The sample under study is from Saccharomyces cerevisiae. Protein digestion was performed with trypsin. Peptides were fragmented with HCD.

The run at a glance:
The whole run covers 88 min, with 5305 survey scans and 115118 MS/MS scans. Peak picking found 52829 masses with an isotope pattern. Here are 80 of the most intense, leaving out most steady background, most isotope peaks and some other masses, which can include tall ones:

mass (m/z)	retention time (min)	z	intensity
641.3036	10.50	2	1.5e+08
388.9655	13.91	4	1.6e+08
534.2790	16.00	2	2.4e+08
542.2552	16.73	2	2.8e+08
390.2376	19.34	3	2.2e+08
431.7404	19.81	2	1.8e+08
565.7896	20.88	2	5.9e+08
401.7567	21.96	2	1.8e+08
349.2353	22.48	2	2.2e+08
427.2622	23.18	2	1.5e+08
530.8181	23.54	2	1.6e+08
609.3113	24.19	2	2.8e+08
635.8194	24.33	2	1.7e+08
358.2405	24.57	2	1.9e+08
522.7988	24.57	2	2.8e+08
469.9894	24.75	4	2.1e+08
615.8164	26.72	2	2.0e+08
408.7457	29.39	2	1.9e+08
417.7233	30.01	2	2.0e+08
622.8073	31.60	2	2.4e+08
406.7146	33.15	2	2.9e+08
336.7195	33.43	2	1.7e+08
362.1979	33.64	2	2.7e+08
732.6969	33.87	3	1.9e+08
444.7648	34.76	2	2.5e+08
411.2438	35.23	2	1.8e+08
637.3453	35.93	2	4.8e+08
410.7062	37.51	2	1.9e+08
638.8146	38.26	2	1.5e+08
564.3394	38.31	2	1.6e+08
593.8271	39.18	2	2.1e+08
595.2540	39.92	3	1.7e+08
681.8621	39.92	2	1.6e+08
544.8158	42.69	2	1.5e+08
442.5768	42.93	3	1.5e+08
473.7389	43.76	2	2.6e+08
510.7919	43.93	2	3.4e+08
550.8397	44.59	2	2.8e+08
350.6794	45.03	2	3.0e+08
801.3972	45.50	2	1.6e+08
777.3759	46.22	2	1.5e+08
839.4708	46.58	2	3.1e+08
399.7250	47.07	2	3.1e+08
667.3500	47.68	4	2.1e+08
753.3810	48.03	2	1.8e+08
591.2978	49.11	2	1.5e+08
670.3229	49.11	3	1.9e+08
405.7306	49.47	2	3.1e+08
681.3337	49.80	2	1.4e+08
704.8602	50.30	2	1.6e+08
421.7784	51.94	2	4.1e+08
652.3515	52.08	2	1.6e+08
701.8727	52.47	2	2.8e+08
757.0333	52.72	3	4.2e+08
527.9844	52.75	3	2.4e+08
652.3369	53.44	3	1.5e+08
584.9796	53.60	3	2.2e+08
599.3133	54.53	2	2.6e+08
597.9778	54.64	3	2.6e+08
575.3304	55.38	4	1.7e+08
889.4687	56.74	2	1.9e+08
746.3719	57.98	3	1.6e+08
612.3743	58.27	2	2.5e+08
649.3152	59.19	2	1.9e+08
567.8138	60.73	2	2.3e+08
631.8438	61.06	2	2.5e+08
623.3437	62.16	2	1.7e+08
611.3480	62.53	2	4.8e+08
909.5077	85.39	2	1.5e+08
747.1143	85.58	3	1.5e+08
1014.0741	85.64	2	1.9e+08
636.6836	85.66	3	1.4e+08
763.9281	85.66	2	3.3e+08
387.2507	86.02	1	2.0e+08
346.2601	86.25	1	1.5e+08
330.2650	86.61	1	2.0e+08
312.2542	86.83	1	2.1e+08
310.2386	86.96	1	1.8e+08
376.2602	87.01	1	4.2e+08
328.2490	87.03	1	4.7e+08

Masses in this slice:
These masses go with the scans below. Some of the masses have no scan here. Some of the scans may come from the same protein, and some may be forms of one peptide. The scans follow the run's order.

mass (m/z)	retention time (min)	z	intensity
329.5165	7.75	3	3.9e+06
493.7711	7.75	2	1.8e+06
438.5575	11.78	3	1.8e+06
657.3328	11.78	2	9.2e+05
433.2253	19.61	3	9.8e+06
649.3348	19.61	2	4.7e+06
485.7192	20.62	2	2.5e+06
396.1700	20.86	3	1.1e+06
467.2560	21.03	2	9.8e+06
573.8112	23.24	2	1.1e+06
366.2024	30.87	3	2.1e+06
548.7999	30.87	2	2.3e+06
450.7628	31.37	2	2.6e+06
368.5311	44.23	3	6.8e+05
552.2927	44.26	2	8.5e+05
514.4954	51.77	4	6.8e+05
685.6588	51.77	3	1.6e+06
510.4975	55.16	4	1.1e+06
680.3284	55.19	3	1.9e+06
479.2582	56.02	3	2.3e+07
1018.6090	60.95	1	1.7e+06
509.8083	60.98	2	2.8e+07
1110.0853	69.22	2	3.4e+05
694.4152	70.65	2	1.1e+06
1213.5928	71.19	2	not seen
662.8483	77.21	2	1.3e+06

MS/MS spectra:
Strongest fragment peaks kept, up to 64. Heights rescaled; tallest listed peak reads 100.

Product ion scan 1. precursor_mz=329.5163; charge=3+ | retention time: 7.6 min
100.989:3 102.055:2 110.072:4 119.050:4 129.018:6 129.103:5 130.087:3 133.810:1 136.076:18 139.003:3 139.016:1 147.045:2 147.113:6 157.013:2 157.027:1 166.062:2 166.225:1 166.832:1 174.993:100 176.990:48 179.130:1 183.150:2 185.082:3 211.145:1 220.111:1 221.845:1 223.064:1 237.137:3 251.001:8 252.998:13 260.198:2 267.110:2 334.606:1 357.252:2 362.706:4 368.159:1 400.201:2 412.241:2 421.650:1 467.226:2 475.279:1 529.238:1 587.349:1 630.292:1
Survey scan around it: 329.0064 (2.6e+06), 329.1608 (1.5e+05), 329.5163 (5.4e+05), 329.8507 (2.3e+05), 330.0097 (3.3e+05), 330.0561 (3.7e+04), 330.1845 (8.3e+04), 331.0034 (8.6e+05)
Likeliest peptide: YVHETPLK (0.99)
Source protein: Probable 2-methylcitrate dehydratase (PDH1, Q12428)
Peak labels: 102.055 immonium E, 110.072 immonium H, 129.103 y1-H2O, 130.087 y1-NH3, 136.076 immonium Y, 147.113 y1, 179.130 y3 2+, 260.198 y2, 357.252 y3, 362.706 y6 2+, 400.201 b3, 412.241 y7 2+, 529.238 b4, 587.349 y5, 630.292 b5

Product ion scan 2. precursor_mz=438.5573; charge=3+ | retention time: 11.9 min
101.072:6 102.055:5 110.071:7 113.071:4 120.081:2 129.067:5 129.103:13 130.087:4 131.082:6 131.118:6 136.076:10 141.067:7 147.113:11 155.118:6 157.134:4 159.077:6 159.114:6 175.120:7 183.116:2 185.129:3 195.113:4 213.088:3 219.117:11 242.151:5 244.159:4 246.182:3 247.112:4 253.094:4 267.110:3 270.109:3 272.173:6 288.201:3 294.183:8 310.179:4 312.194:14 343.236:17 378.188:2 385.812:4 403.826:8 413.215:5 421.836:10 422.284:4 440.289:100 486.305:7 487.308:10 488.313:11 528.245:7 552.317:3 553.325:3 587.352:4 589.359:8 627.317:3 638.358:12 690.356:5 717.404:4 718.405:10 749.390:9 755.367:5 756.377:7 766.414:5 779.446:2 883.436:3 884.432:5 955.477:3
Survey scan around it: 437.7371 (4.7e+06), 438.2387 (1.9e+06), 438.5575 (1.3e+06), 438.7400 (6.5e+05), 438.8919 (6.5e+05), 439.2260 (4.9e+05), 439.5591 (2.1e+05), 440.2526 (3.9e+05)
Likeliest peptide: M(ox)VLAGAGAVDHEK (0.90)
Source protein: Mitochondrial-processing peptidase subunit beta (MAS1, P10507)
Peak labels: 102.055 immonium E, 110.071 immonium H, 129.103 y1-H2O, 130.087 y1-NH3, 147.113 y1, 183.116 b2-CH4SO, 219.117 a2, 247.112 b2, 378.188 y7 2+, 413.215 y3, 528.245 y4, 552.317 b7-CH4SO, 627.317 y5, 755.367 y7, 883.436 y9

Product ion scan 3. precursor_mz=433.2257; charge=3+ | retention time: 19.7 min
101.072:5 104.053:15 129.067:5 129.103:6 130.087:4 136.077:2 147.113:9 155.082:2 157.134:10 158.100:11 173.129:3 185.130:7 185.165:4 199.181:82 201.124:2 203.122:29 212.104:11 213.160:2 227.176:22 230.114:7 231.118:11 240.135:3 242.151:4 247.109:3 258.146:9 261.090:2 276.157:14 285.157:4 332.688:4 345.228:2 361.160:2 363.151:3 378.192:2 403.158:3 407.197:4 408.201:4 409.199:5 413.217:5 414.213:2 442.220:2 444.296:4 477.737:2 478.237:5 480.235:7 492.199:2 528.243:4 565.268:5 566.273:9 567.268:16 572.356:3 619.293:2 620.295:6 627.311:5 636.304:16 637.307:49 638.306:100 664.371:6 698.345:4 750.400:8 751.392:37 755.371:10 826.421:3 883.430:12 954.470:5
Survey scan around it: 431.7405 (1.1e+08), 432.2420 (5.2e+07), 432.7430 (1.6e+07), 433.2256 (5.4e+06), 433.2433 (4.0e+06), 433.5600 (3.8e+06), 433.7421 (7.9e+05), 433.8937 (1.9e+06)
Relative to scan 2, this peptide measures about 15.99 Da lighter. Shared peaks include scan 2's y1, y3, y4, y5, y7, y7 2+ and y9. Moved by the same mass: that scan's b2 to 231.118.
Likeliest peptide: MVLAGAGAVDHEK (0.99)
Source protein: Mitochondrial-processing peptidase subunit beta (MAS1, P10507)
Peak labels: 104.053 immonium M, 129.103 y1-H2O, 130.087 y1-NH3, 147.113 y1, 203.122 a2, 231.118 b2, 242.151 int. LAG, 258.146 y2-H2O, 276.157 y2, 378.192 y7 2+, 413.217 y3, 442.220 y9 2+, 477.737 y10 2+, 528.243 y4, 627.311 y5, 698.345 y6, 755.371 y7, 883.430 y9, 954.470 y10
Further peaks fit a co-eluting peptide: LLASAMEK [z=2] - 227.176 b2, 407.197 y3, 478.237 y4, 565.268 y5, 636.304 y6

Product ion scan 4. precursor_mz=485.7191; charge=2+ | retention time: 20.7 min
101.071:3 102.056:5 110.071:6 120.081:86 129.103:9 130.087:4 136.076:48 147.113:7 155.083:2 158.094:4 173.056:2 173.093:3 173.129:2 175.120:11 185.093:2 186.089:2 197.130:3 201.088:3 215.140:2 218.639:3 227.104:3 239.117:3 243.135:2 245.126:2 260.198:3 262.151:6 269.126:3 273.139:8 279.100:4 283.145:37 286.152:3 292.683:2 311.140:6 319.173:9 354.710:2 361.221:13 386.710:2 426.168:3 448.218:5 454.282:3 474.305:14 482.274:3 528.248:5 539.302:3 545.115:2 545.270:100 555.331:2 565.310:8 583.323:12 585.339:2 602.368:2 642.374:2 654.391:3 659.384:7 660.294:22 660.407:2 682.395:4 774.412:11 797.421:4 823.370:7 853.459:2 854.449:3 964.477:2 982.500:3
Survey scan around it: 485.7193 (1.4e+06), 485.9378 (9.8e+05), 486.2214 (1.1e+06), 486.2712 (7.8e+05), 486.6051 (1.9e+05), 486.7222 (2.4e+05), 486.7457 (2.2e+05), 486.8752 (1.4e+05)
Likeliest peptide: FYDPESGR (0.98)
Source protein: Iron-sulfur clusters transporter ATM1, mitochondrial (ATM1, P40416)
Peak labels: 102.056 immonium E, 120.081 immonium F, 136.076 immonium Y, 158.094 y1-NH3, 175.120 y1, 227.104 int. PE, 273.139 y5 2+, 279.100 int. YD, 283.145 a2, 311.140 b2, 319.173 y3, 426.168 b3, 448.218 y4, 528.248 y5-NH3, 545.270 y5, 660.294 y6, 823.370 y7

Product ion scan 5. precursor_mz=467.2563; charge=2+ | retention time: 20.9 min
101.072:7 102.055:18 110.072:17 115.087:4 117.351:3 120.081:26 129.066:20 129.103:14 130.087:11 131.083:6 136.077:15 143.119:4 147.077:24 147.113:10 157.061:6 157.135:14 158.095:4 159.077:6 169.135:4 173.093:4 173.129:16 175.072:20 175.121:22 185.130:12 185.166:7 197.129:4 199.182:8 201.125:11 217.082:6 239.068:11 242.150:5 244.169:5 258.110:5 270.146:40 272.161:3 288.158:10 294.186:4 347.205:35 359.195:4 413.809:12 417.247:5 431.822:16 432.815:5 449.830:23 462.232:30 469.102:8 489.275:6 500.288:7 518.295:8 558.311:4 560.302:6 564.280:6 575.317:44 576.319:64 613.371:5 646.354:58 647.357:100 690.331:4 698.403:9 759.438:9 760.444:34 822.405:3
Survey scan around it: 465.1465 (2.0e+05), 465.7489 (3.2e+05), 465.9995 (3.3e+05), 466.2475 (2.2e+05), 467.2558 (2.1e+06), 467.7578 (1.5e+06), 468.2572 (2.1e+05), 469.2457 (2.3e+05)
Likeliest peptide: SSLALDTAR (0.99)
Source protein: Probable 2-methylcitrate dehydratase (PDH1, Q12428)
Peak labels: 147.077 a2, 157.061 b2-H2O, 158.095 y1-NH3, 175.072 b2, 175.121 y1, 270.146 b3-H2O, 272.161 int. SLA, 288.158 b3, 347.205 y3, 359.195 b4, 462.232 y4, 575.317 y5, 646.354 y6, 759.438 y7

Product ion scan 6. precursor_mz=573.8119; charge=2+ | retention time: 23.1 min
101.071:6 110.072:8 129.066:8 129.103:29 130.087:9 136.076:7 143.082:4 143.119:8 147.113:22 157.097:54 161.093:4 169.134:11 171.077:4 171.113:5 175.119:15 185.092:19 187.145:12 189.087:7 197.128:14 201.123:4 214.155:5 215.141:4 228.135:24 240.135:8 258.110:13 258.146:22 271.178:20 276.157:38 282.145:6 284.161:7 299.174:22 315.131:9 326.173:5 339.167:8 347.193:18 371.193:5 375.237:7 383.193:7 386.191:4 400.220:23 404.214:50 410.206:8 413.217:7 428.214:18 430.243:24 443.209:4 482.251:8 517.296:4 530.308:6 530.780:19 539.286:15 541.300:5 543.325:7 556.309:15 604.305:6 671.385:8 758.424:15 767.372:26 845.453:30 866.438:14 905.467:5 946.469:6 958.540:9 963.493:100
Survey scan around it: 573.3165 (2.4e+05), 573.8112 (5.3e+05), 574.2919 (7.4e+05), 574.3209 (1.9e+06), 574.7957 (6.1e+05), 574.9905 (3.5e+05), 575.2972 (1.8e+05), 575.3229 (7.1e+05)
Likeliest peptide: STISSQIPGTR (0.99)
Source protein: Mitochondrial-processing peptidase subunit beta (MAS1, P10507)
Peak labels: 101.071 immonium Q, 161.093 a2, 171.077 b2-H2O, 175.119 y1, 189.087 b2, 284.161 b3-H2O, 371.193 b4-H2O, 413.217 y4-NH3, 430.243 y4, 543.325 y5, 604.305 b6, 671.385 y6, 758.424 y7, 845.453 y8, 958.540 y9

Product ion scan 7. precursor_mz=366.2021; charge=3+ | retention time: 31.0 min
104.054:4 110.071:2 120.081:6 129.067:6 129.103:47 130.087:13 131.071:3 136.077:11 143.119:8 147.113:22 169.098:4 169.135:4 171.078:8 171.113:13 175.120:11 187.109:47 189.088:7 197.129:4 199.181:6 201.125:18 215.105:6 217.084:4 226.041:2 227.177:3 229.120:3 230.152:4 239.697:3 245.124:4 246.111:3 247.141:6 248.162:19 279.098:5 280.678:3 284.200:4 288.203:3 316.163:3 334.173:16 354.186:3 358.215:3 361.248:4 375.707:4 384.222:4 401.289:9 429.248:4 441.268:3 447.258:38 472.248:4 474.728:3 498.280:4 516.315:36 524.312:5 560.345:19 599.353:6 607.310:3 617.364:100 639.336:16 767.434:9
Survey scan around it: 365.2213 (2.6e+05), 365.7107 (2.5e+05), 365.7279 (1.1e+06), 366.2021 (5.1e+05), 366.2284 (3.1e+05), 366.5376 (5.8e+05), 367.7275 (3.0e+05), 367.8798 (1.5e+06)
Likeliest peptide: TDLKDYITK (0.99)
Source protein: Mitochondrial-processing peptidase subunit beta (MAS1, P10507)
Peak labels: 129.103 y1-H2O, 130.087 y1-NH3, 136.077 immonium Y, 147.113 y1, 189.088 a2, 217.084 b2, 230.152 y2-H2O, 248.162 y2, 361.248 y3, 375.707 y6-NH3 2+, 384.222 y6 2+, 498.280 y8 2+, 524.312 y4, 639.336 y5, 767.434 y6

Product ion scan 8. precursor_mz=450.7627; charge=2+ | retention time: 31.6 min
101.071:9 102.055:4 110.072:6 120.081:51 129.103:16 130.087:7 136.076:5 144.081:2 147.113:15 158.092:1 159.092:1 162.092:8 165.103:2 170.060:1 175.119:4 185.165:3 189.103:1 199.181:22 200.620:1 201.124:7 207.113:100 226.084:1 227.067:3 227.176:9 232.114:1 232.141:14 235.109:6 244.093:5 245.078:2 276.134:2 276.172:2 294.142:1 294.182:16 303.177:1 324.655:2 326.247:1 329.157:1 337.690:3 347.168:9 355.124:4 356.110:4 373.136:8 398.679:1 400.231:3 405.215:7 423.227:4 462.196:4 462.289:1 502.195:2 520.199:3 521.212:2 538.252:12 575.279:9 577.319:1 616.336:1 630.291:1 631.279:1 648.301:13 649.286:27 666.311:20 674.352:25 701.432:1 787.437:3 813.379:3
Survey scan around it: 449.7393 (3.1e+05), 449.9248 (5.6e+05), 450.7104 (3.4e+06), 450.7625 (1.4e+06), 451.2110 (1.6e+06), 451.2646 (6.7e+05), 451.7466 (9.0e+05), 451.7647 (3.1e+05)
Likeliest peptide: IIVLDN(deam)GR (0.99)
Source protein: Iron-sulfur clusters transporter ATM1, mitochondrial (ATM1, P40416)
Peak labels: 158.092 y1-NH3, 175.119 y1, 199.181 a2, 227.176 b2, 232.141 y2, 326.247 b3, 329.157 y3-H2O, 347.168 y3, 462.196 y4, 575.279 y5, 674.352 y6, 787.437 y7

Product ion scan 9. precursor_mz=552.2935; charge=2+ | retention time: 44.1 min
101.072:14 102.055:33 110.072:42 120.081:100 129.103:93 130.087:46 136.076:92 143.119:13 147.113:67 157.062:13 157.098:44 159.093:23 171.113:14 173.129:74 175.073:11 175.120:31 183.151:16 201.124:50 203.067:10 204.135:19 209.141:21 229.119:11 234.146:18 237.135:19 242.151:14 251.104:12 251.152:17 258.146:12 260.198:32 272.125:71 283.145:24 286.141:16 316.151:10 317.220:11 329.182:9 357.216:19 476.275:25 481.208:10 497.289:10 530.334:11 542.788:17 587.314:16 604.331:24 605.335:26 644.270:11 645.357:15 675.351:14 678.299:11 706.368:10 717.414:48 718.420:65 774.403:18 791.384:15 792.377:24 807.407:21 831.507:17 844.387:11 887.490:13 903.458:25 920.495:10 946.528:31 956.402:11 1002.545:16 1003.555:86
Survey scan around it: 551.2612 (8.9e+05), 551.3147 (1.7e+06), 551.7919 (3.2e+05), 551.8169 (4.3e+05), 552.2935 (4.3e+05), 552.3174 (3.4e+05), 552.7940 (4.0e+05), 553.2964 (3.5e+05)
Likeliest peptide: SLDLHDYIK (0.98)
Source protein: Amino-acid acetyltransferase, mitochondrial (ARG2, P40360)
Peak labels: 110.072 immonium H, 129.103 y1-H2O, 130.087 y1-NH3, 136.076 immonium Y, 147.113 y1, 173.129 a2, 201.124 b2, 260.198 y2, 316.151 b3, 481.208 int. DLHD, 675.351 y5, 844.387 b7, 903.458 y7

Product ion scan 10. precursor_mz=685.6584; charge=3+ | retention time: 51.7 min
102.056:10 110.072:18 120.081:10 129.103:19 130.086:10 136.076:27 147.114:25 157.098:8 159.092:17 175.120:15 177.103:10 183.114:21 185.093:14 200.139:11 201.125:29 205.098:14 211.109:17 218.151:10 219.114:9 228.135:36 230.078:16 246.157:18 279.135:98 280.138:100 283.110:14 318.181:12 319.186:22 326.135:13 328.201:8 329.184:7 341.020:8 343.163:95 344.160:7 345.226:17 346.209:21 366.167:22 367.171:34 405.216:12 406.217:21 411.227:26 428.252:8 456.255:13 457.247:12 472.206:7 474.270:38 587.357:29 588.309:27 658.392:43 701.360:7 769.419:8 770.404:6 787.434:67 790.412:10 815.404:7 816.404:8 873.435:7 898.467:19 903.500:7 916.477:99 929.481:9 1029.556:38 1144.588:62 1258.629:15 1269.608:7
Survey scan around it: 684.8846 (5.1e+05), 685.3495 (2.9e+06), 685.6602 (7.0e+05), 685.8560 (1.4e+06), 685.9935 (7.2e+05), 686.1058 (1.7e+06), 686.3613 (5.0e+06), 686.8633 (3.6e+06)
Likeliest peptide: M(ox)YDEVVFDHLHEITYK (0.90)
Source protein: Mitochondrial-processing peptidase subunit beta (MAS1, P10507)
Peak labels: 102.056 immonium E, 110.072 immonium H, 120.081 immonium F, 129.103 y1-H2O, 130.086 y1-NH3, 136.076 immonium Y, 147.114 y1, 283.110 a2, 411.227 y3, 701.360 y11 2+, 790.412 y6, 815.404 y13 2+, 903.500 y7
Further peaks fit a co-eluting peptide: LNDLEEALQQAK [z=2] - 218.151 y2, 228.135 b2, 343.163 b3, 346.209 y3, 474.270 y4, 587.357 y5, 658.392 y6, 787.434 y7, 916.477 y8, 1029.556 y9, 1144.588 y10, 1258.629 y11

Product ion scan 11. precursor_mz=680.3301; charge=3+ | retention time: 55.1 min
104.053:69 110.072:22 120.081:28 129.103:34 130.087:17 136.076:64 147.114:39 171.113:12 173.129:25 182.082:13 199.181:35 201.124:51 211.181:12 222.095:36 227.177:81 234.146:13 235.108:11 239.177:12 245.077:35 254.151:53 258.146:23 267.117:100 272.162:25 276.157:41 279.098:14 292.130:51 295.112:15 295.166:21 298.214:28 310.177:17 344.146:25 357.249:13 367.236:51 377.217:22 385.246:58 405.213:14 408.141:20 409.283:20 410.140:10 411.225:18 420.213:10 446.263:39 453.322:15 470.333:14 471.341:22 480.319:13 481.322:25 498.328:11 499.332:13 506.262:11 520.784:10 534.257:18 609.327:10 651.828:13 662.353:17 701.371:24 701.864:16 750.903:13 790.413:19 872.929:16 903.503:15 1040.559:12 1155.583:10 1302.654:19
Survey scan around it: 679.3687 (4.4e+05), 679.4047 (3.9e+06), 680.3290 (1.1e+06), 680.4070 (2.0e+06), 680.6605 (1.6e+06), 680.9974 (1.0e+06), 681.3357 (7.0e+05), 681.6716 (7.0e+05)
Compared with scan 10, the neutral mass is about 15.98 Da lighter. Recurring here: scan 10's y1, y3, y6, y7 and y11 2+.
Likeliest peptide: MYDEVVFDHLHEITYK (0.99)
Source protein: Mitochondrial-processing peptidase subunit beta (MAS1, P10507)
Peak labels: 104.053 immonium M, 110.072 immonium H, 120.081 immonium F, 129.103 y1-H2O, 130.087 y1-NH3, 136.076 immonium Y, 147.114 y1, 267.117 a2, 295.112 b2, 310.177 y2, 344.146 int. DEV, 408.141 int. YDE, 410.140 b3, 411.225 y3, 520.784 y8 2+, 651.828 y10 2+, 701.371 y11 2+, 750.903 y12 2+, 790.413 y6, 872.929 y14 2+, 903.503 y7, 1040.559 y8, 1155.583 y9, 1302.654 y10

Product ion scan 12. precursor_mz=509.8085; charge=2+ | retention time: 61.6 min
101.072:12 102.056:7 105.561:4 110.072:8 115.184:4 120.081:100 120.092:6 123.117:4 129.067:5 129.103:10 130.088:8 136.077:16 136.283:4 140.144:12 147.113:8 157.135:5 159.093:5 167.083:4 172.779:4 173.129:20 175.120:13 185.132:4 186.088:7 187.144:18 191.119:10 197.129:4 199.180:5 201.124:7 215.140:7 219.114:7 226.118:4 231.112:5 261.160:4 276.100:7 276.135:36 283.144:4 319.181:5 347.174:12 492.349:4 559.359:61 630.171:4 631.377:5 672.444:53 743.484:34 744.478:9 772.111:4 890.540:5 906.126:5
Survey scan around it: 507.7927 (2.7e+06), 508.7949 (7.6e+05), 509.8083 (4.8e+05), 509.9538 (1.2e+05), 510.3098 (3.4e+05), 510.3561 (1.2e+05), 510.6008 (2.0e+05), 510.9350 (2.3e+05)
Likeliest peptide: GAFAIGTLIR (0.99)
Source protein: Probable 2-methylcitrate dehydratase (PDH1, Q12428)
Peak labels: 101.072 a2, 120.081 immonium F, 129.067 b2, 157.135 int. AI-CO, 175.120 y1, 185.132 int. AI, 187.144 int. TL-CO, 191.119 int. AF-CO, 197.129 int. TL-H2O, 215.140 int. TL, 219.114 int. AF, 276.135 b3, 347.174 b4, 559.359 y5, 672.444 y6, 743.484 y7

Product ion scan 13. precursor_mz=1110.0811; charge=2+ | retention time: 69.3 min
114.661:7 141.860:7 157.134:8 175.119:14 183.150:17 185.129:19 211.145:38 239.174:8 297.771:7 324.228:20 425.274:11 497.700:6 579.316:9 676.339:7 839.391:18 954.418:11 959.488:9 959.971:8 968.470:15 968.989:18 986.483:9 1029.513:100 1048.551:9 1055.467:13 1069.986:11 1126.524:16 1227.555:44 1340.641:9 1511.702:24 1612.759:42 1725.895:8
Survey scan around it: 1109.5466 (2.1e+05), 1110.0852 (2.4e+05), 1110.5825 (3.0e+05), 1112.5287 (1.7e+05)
Likeliest peptide: IAVPLITGNLTATDYSDEVAR (0.99)
Source protein: Probable 2-methylcitrate dehydratase (PDH1, Q12428)
Peak labels: 157.134 a2, 175.119 y1, 183.150 int. PL-CO, 185.129 b2, 211.145 int. PL, 324.228 int. PLI, 425.274 int. PLIT, 839.391 y7, 954.418 y8, 959.488 y18-H2O 2+, 959.971 y18-NH3 2+, 1055.467 y9, 1227.555 y11, 1340.641 y12, 1511.702 y14, 1612.759 y15

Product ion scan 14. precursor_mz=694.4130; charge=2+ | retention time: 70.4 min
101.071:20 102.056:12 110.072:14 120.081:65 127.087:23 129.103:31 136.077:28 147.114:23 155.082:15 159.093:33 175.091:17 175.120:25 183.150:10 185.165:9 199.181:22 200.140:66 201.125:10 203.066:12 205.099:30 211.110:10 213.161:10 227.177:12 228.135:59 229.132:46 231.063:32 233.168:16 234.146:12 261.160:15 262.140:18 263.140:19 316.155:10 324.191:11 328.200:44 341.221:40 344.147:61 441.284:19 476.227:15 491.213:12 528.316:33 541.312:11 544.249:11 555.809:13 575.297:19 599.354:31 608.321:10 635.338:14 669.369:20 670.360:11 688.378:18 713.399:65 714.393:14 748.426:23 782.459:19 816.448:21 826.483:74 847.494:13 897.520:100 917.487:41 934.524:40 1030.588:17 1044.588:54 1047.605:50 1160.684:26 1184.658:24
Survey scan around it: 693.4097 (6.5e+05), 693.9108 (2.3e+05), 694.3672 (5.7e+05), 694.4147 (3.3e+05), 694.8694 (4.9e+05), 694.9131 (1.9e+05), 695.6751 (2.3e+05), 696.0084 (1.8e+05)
Likeliest peptide: NLILSVLNTTATK (0.99)
Source protein: Amino-acid acetyltransferase, mitochondrial (ARG2, P40360)
Peak labels: 129.103 y1-H2O, 147.114 y1, 200.140 a2, 211.110 b2-NH3, 228.135 b2, 324.191 b3-NH3, 341.221 b3, 635.338 y6, 748.426 y7, 847.494 y8, 917.487 y9-NH3, 934.524 y9, 1030.588 y10-NH3, 1047.605 y10, 1160.684 y11

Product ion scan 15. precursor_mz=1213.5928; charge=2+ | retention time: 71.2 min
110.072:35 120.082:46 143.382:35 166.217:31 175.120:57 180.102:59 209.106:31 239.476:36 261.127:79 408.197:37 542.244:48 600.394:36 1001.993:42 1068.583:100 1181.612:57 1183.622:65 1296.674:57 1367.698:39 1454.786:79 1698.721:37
Likeliest peptide: IM(ox)FFDEATSALDTHTEQALLR via the M+1 peak (0.90)
Source protein: Iron-sulfur clusters transporter ATM1, mitochondrial (ATM1, P40416)
Peak labels: 110.072 immonium H, 120.082 immonium F, 175.120 y1, 261.127 b2, 408.197 b3, 600.394 y5, 1068.583 y9, 1183.622 y10, 1296.674 y11, 1454.786 y13

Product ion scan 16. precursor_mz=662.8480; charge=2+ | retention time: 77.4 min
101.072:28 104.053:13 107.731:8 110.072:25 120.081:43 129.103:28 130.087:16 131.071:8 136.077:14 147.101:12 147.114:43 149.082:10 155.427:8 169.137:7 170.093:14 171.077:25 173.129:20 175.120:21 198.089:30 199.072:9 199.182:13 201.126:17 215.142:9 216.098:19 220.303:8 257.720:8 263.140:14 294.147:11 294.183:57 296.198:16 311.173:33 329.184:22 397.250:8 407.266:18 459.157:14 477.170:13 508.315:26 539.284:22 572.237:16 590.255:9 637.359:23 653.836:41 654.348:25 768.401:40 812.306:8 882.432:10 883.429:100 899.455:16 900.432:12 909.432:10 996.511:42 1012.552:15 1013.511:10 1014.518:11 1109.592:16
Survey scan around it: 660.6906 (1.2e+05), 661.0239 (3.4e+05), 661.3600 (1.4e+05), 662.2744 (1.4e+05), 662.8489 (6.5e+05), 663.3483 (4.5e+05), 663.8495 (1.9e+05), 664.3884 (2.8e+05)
Likeliest peptide: QSLIDMETLFK (0.99)
Source protein: Iron-sulfur clusters transporter ATM1, mitochondrial (ATM1, P40416)
Peak labels: 101.072 a1, 104.053 immonium M, 120.081 immonium F, 129.103 y1-H2O, 130.087 y1-NH3, 147.114 y1, 173.129 int. SL-CO, 198.089 b2-H2O, 199.072 b2-NH3, 201.126 int. SL, 215.142 int. TL, 216.098 b2, 294.183 y2, 311.173 b3-H2O, 329.184 b3, 407.266 y3, 477.170 int. DMET, 508.315 y4, 539.284 b5-H2O, 637.359 y5, 768.401 y6, 883.429 y7, 996.511 y8, 1013.511 b9-H2O, 1014.518 b9-H2O isotope, 1109.592 y9

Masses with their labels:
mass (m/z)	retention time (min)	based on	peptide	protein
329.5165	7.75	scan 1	YVHETPLK	PDH1
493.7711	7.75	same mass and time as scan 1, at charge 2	YVHETPLK	PDH1
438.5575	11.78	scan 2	M(ox)VLAGAGAVDHEK	MAS1
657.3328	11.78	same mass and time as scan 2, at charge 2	M(ox)VLAGAGAVDHEK	MAS1
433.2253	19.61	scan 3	MVLAGAGAVDHEK	MAS1
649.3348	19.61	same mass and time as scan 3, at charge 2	MVLAGAGAVDHEK	MAS1
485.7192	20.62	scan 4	FYDPESGR	ATM1
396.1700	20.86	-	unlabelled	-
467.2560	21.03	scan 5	SSLALDTAR	PDH1
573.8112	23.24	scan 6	STISSQIPGTR	MAS1
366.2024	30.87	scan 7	TDLKDYITK	MAS1
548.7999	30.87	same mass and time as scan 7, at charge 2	TDLKDYITK	MAS1
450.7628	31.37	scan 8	IIVLDN(deam)GR	ATM1
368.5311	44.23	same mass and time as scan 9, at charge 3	SLDLHDYIK	ARG2
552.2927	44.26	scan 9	SLDLHDYIK	ARG2
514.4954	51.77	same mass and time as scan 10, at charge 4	M(ox)YDEVVFDHLHEITYK	MAS1
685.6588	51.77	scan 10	M(ox)YDEVVFDHLHEITYK	MAS1
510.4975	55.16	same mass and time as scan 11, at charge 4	MYDEVVFDHLHEITYK	MAS1
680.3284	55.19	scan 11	MYDEVVFDHLHEITYK	MAS1
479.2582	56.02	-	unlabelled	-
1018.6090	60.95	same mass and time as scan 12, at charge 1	GAFAIGTLIR	PDH1
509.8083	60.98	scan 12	GAFAIGTLIR	PDH1
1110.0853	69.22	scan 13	IAVPLITGNLTATDYSDEVAR	PDH1
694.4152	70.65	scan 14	NLILSVLNTTATK	ARG2
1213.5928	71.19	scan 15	IM(ox)FFDEATSALDTHTEQALLR via the M+1 peak	ATM1
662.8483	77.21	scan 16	QSLIDMETLFK	ATM1

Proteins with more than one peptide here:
- Scans 1, 5, 12 and 13: 4 peptides of Probable 2-methylcitrate dehydratase (PDH1, Q12428). These scans cover residues 47-63, 113-122 and 383-403 of its 516 residues.
- Scans 2, 3, 6, 7, 10 and 11: 4 peptides of Mitochondrial-processing peptidase subunit beta (MAS1, P10507). These scans cover residues 17-27, 157-172, 193-201 and 208-220 of its 462 residues.
- Scans 4, 8, 15 and 16: 4 peptides of Iron-sulfur clusters transporter ATM1, mitochondrial (ATM1, P40416). These scans cover residues 401-411, 485-492, 593-613 and 642-649 of its 690 residues.
- Scans 9 and 14: 2 peptides of Amino-acid acetyltransferase, mitochondrial (ARG2, P40360). These scans cover residues 21-33 and 419-427 of its 574 residues.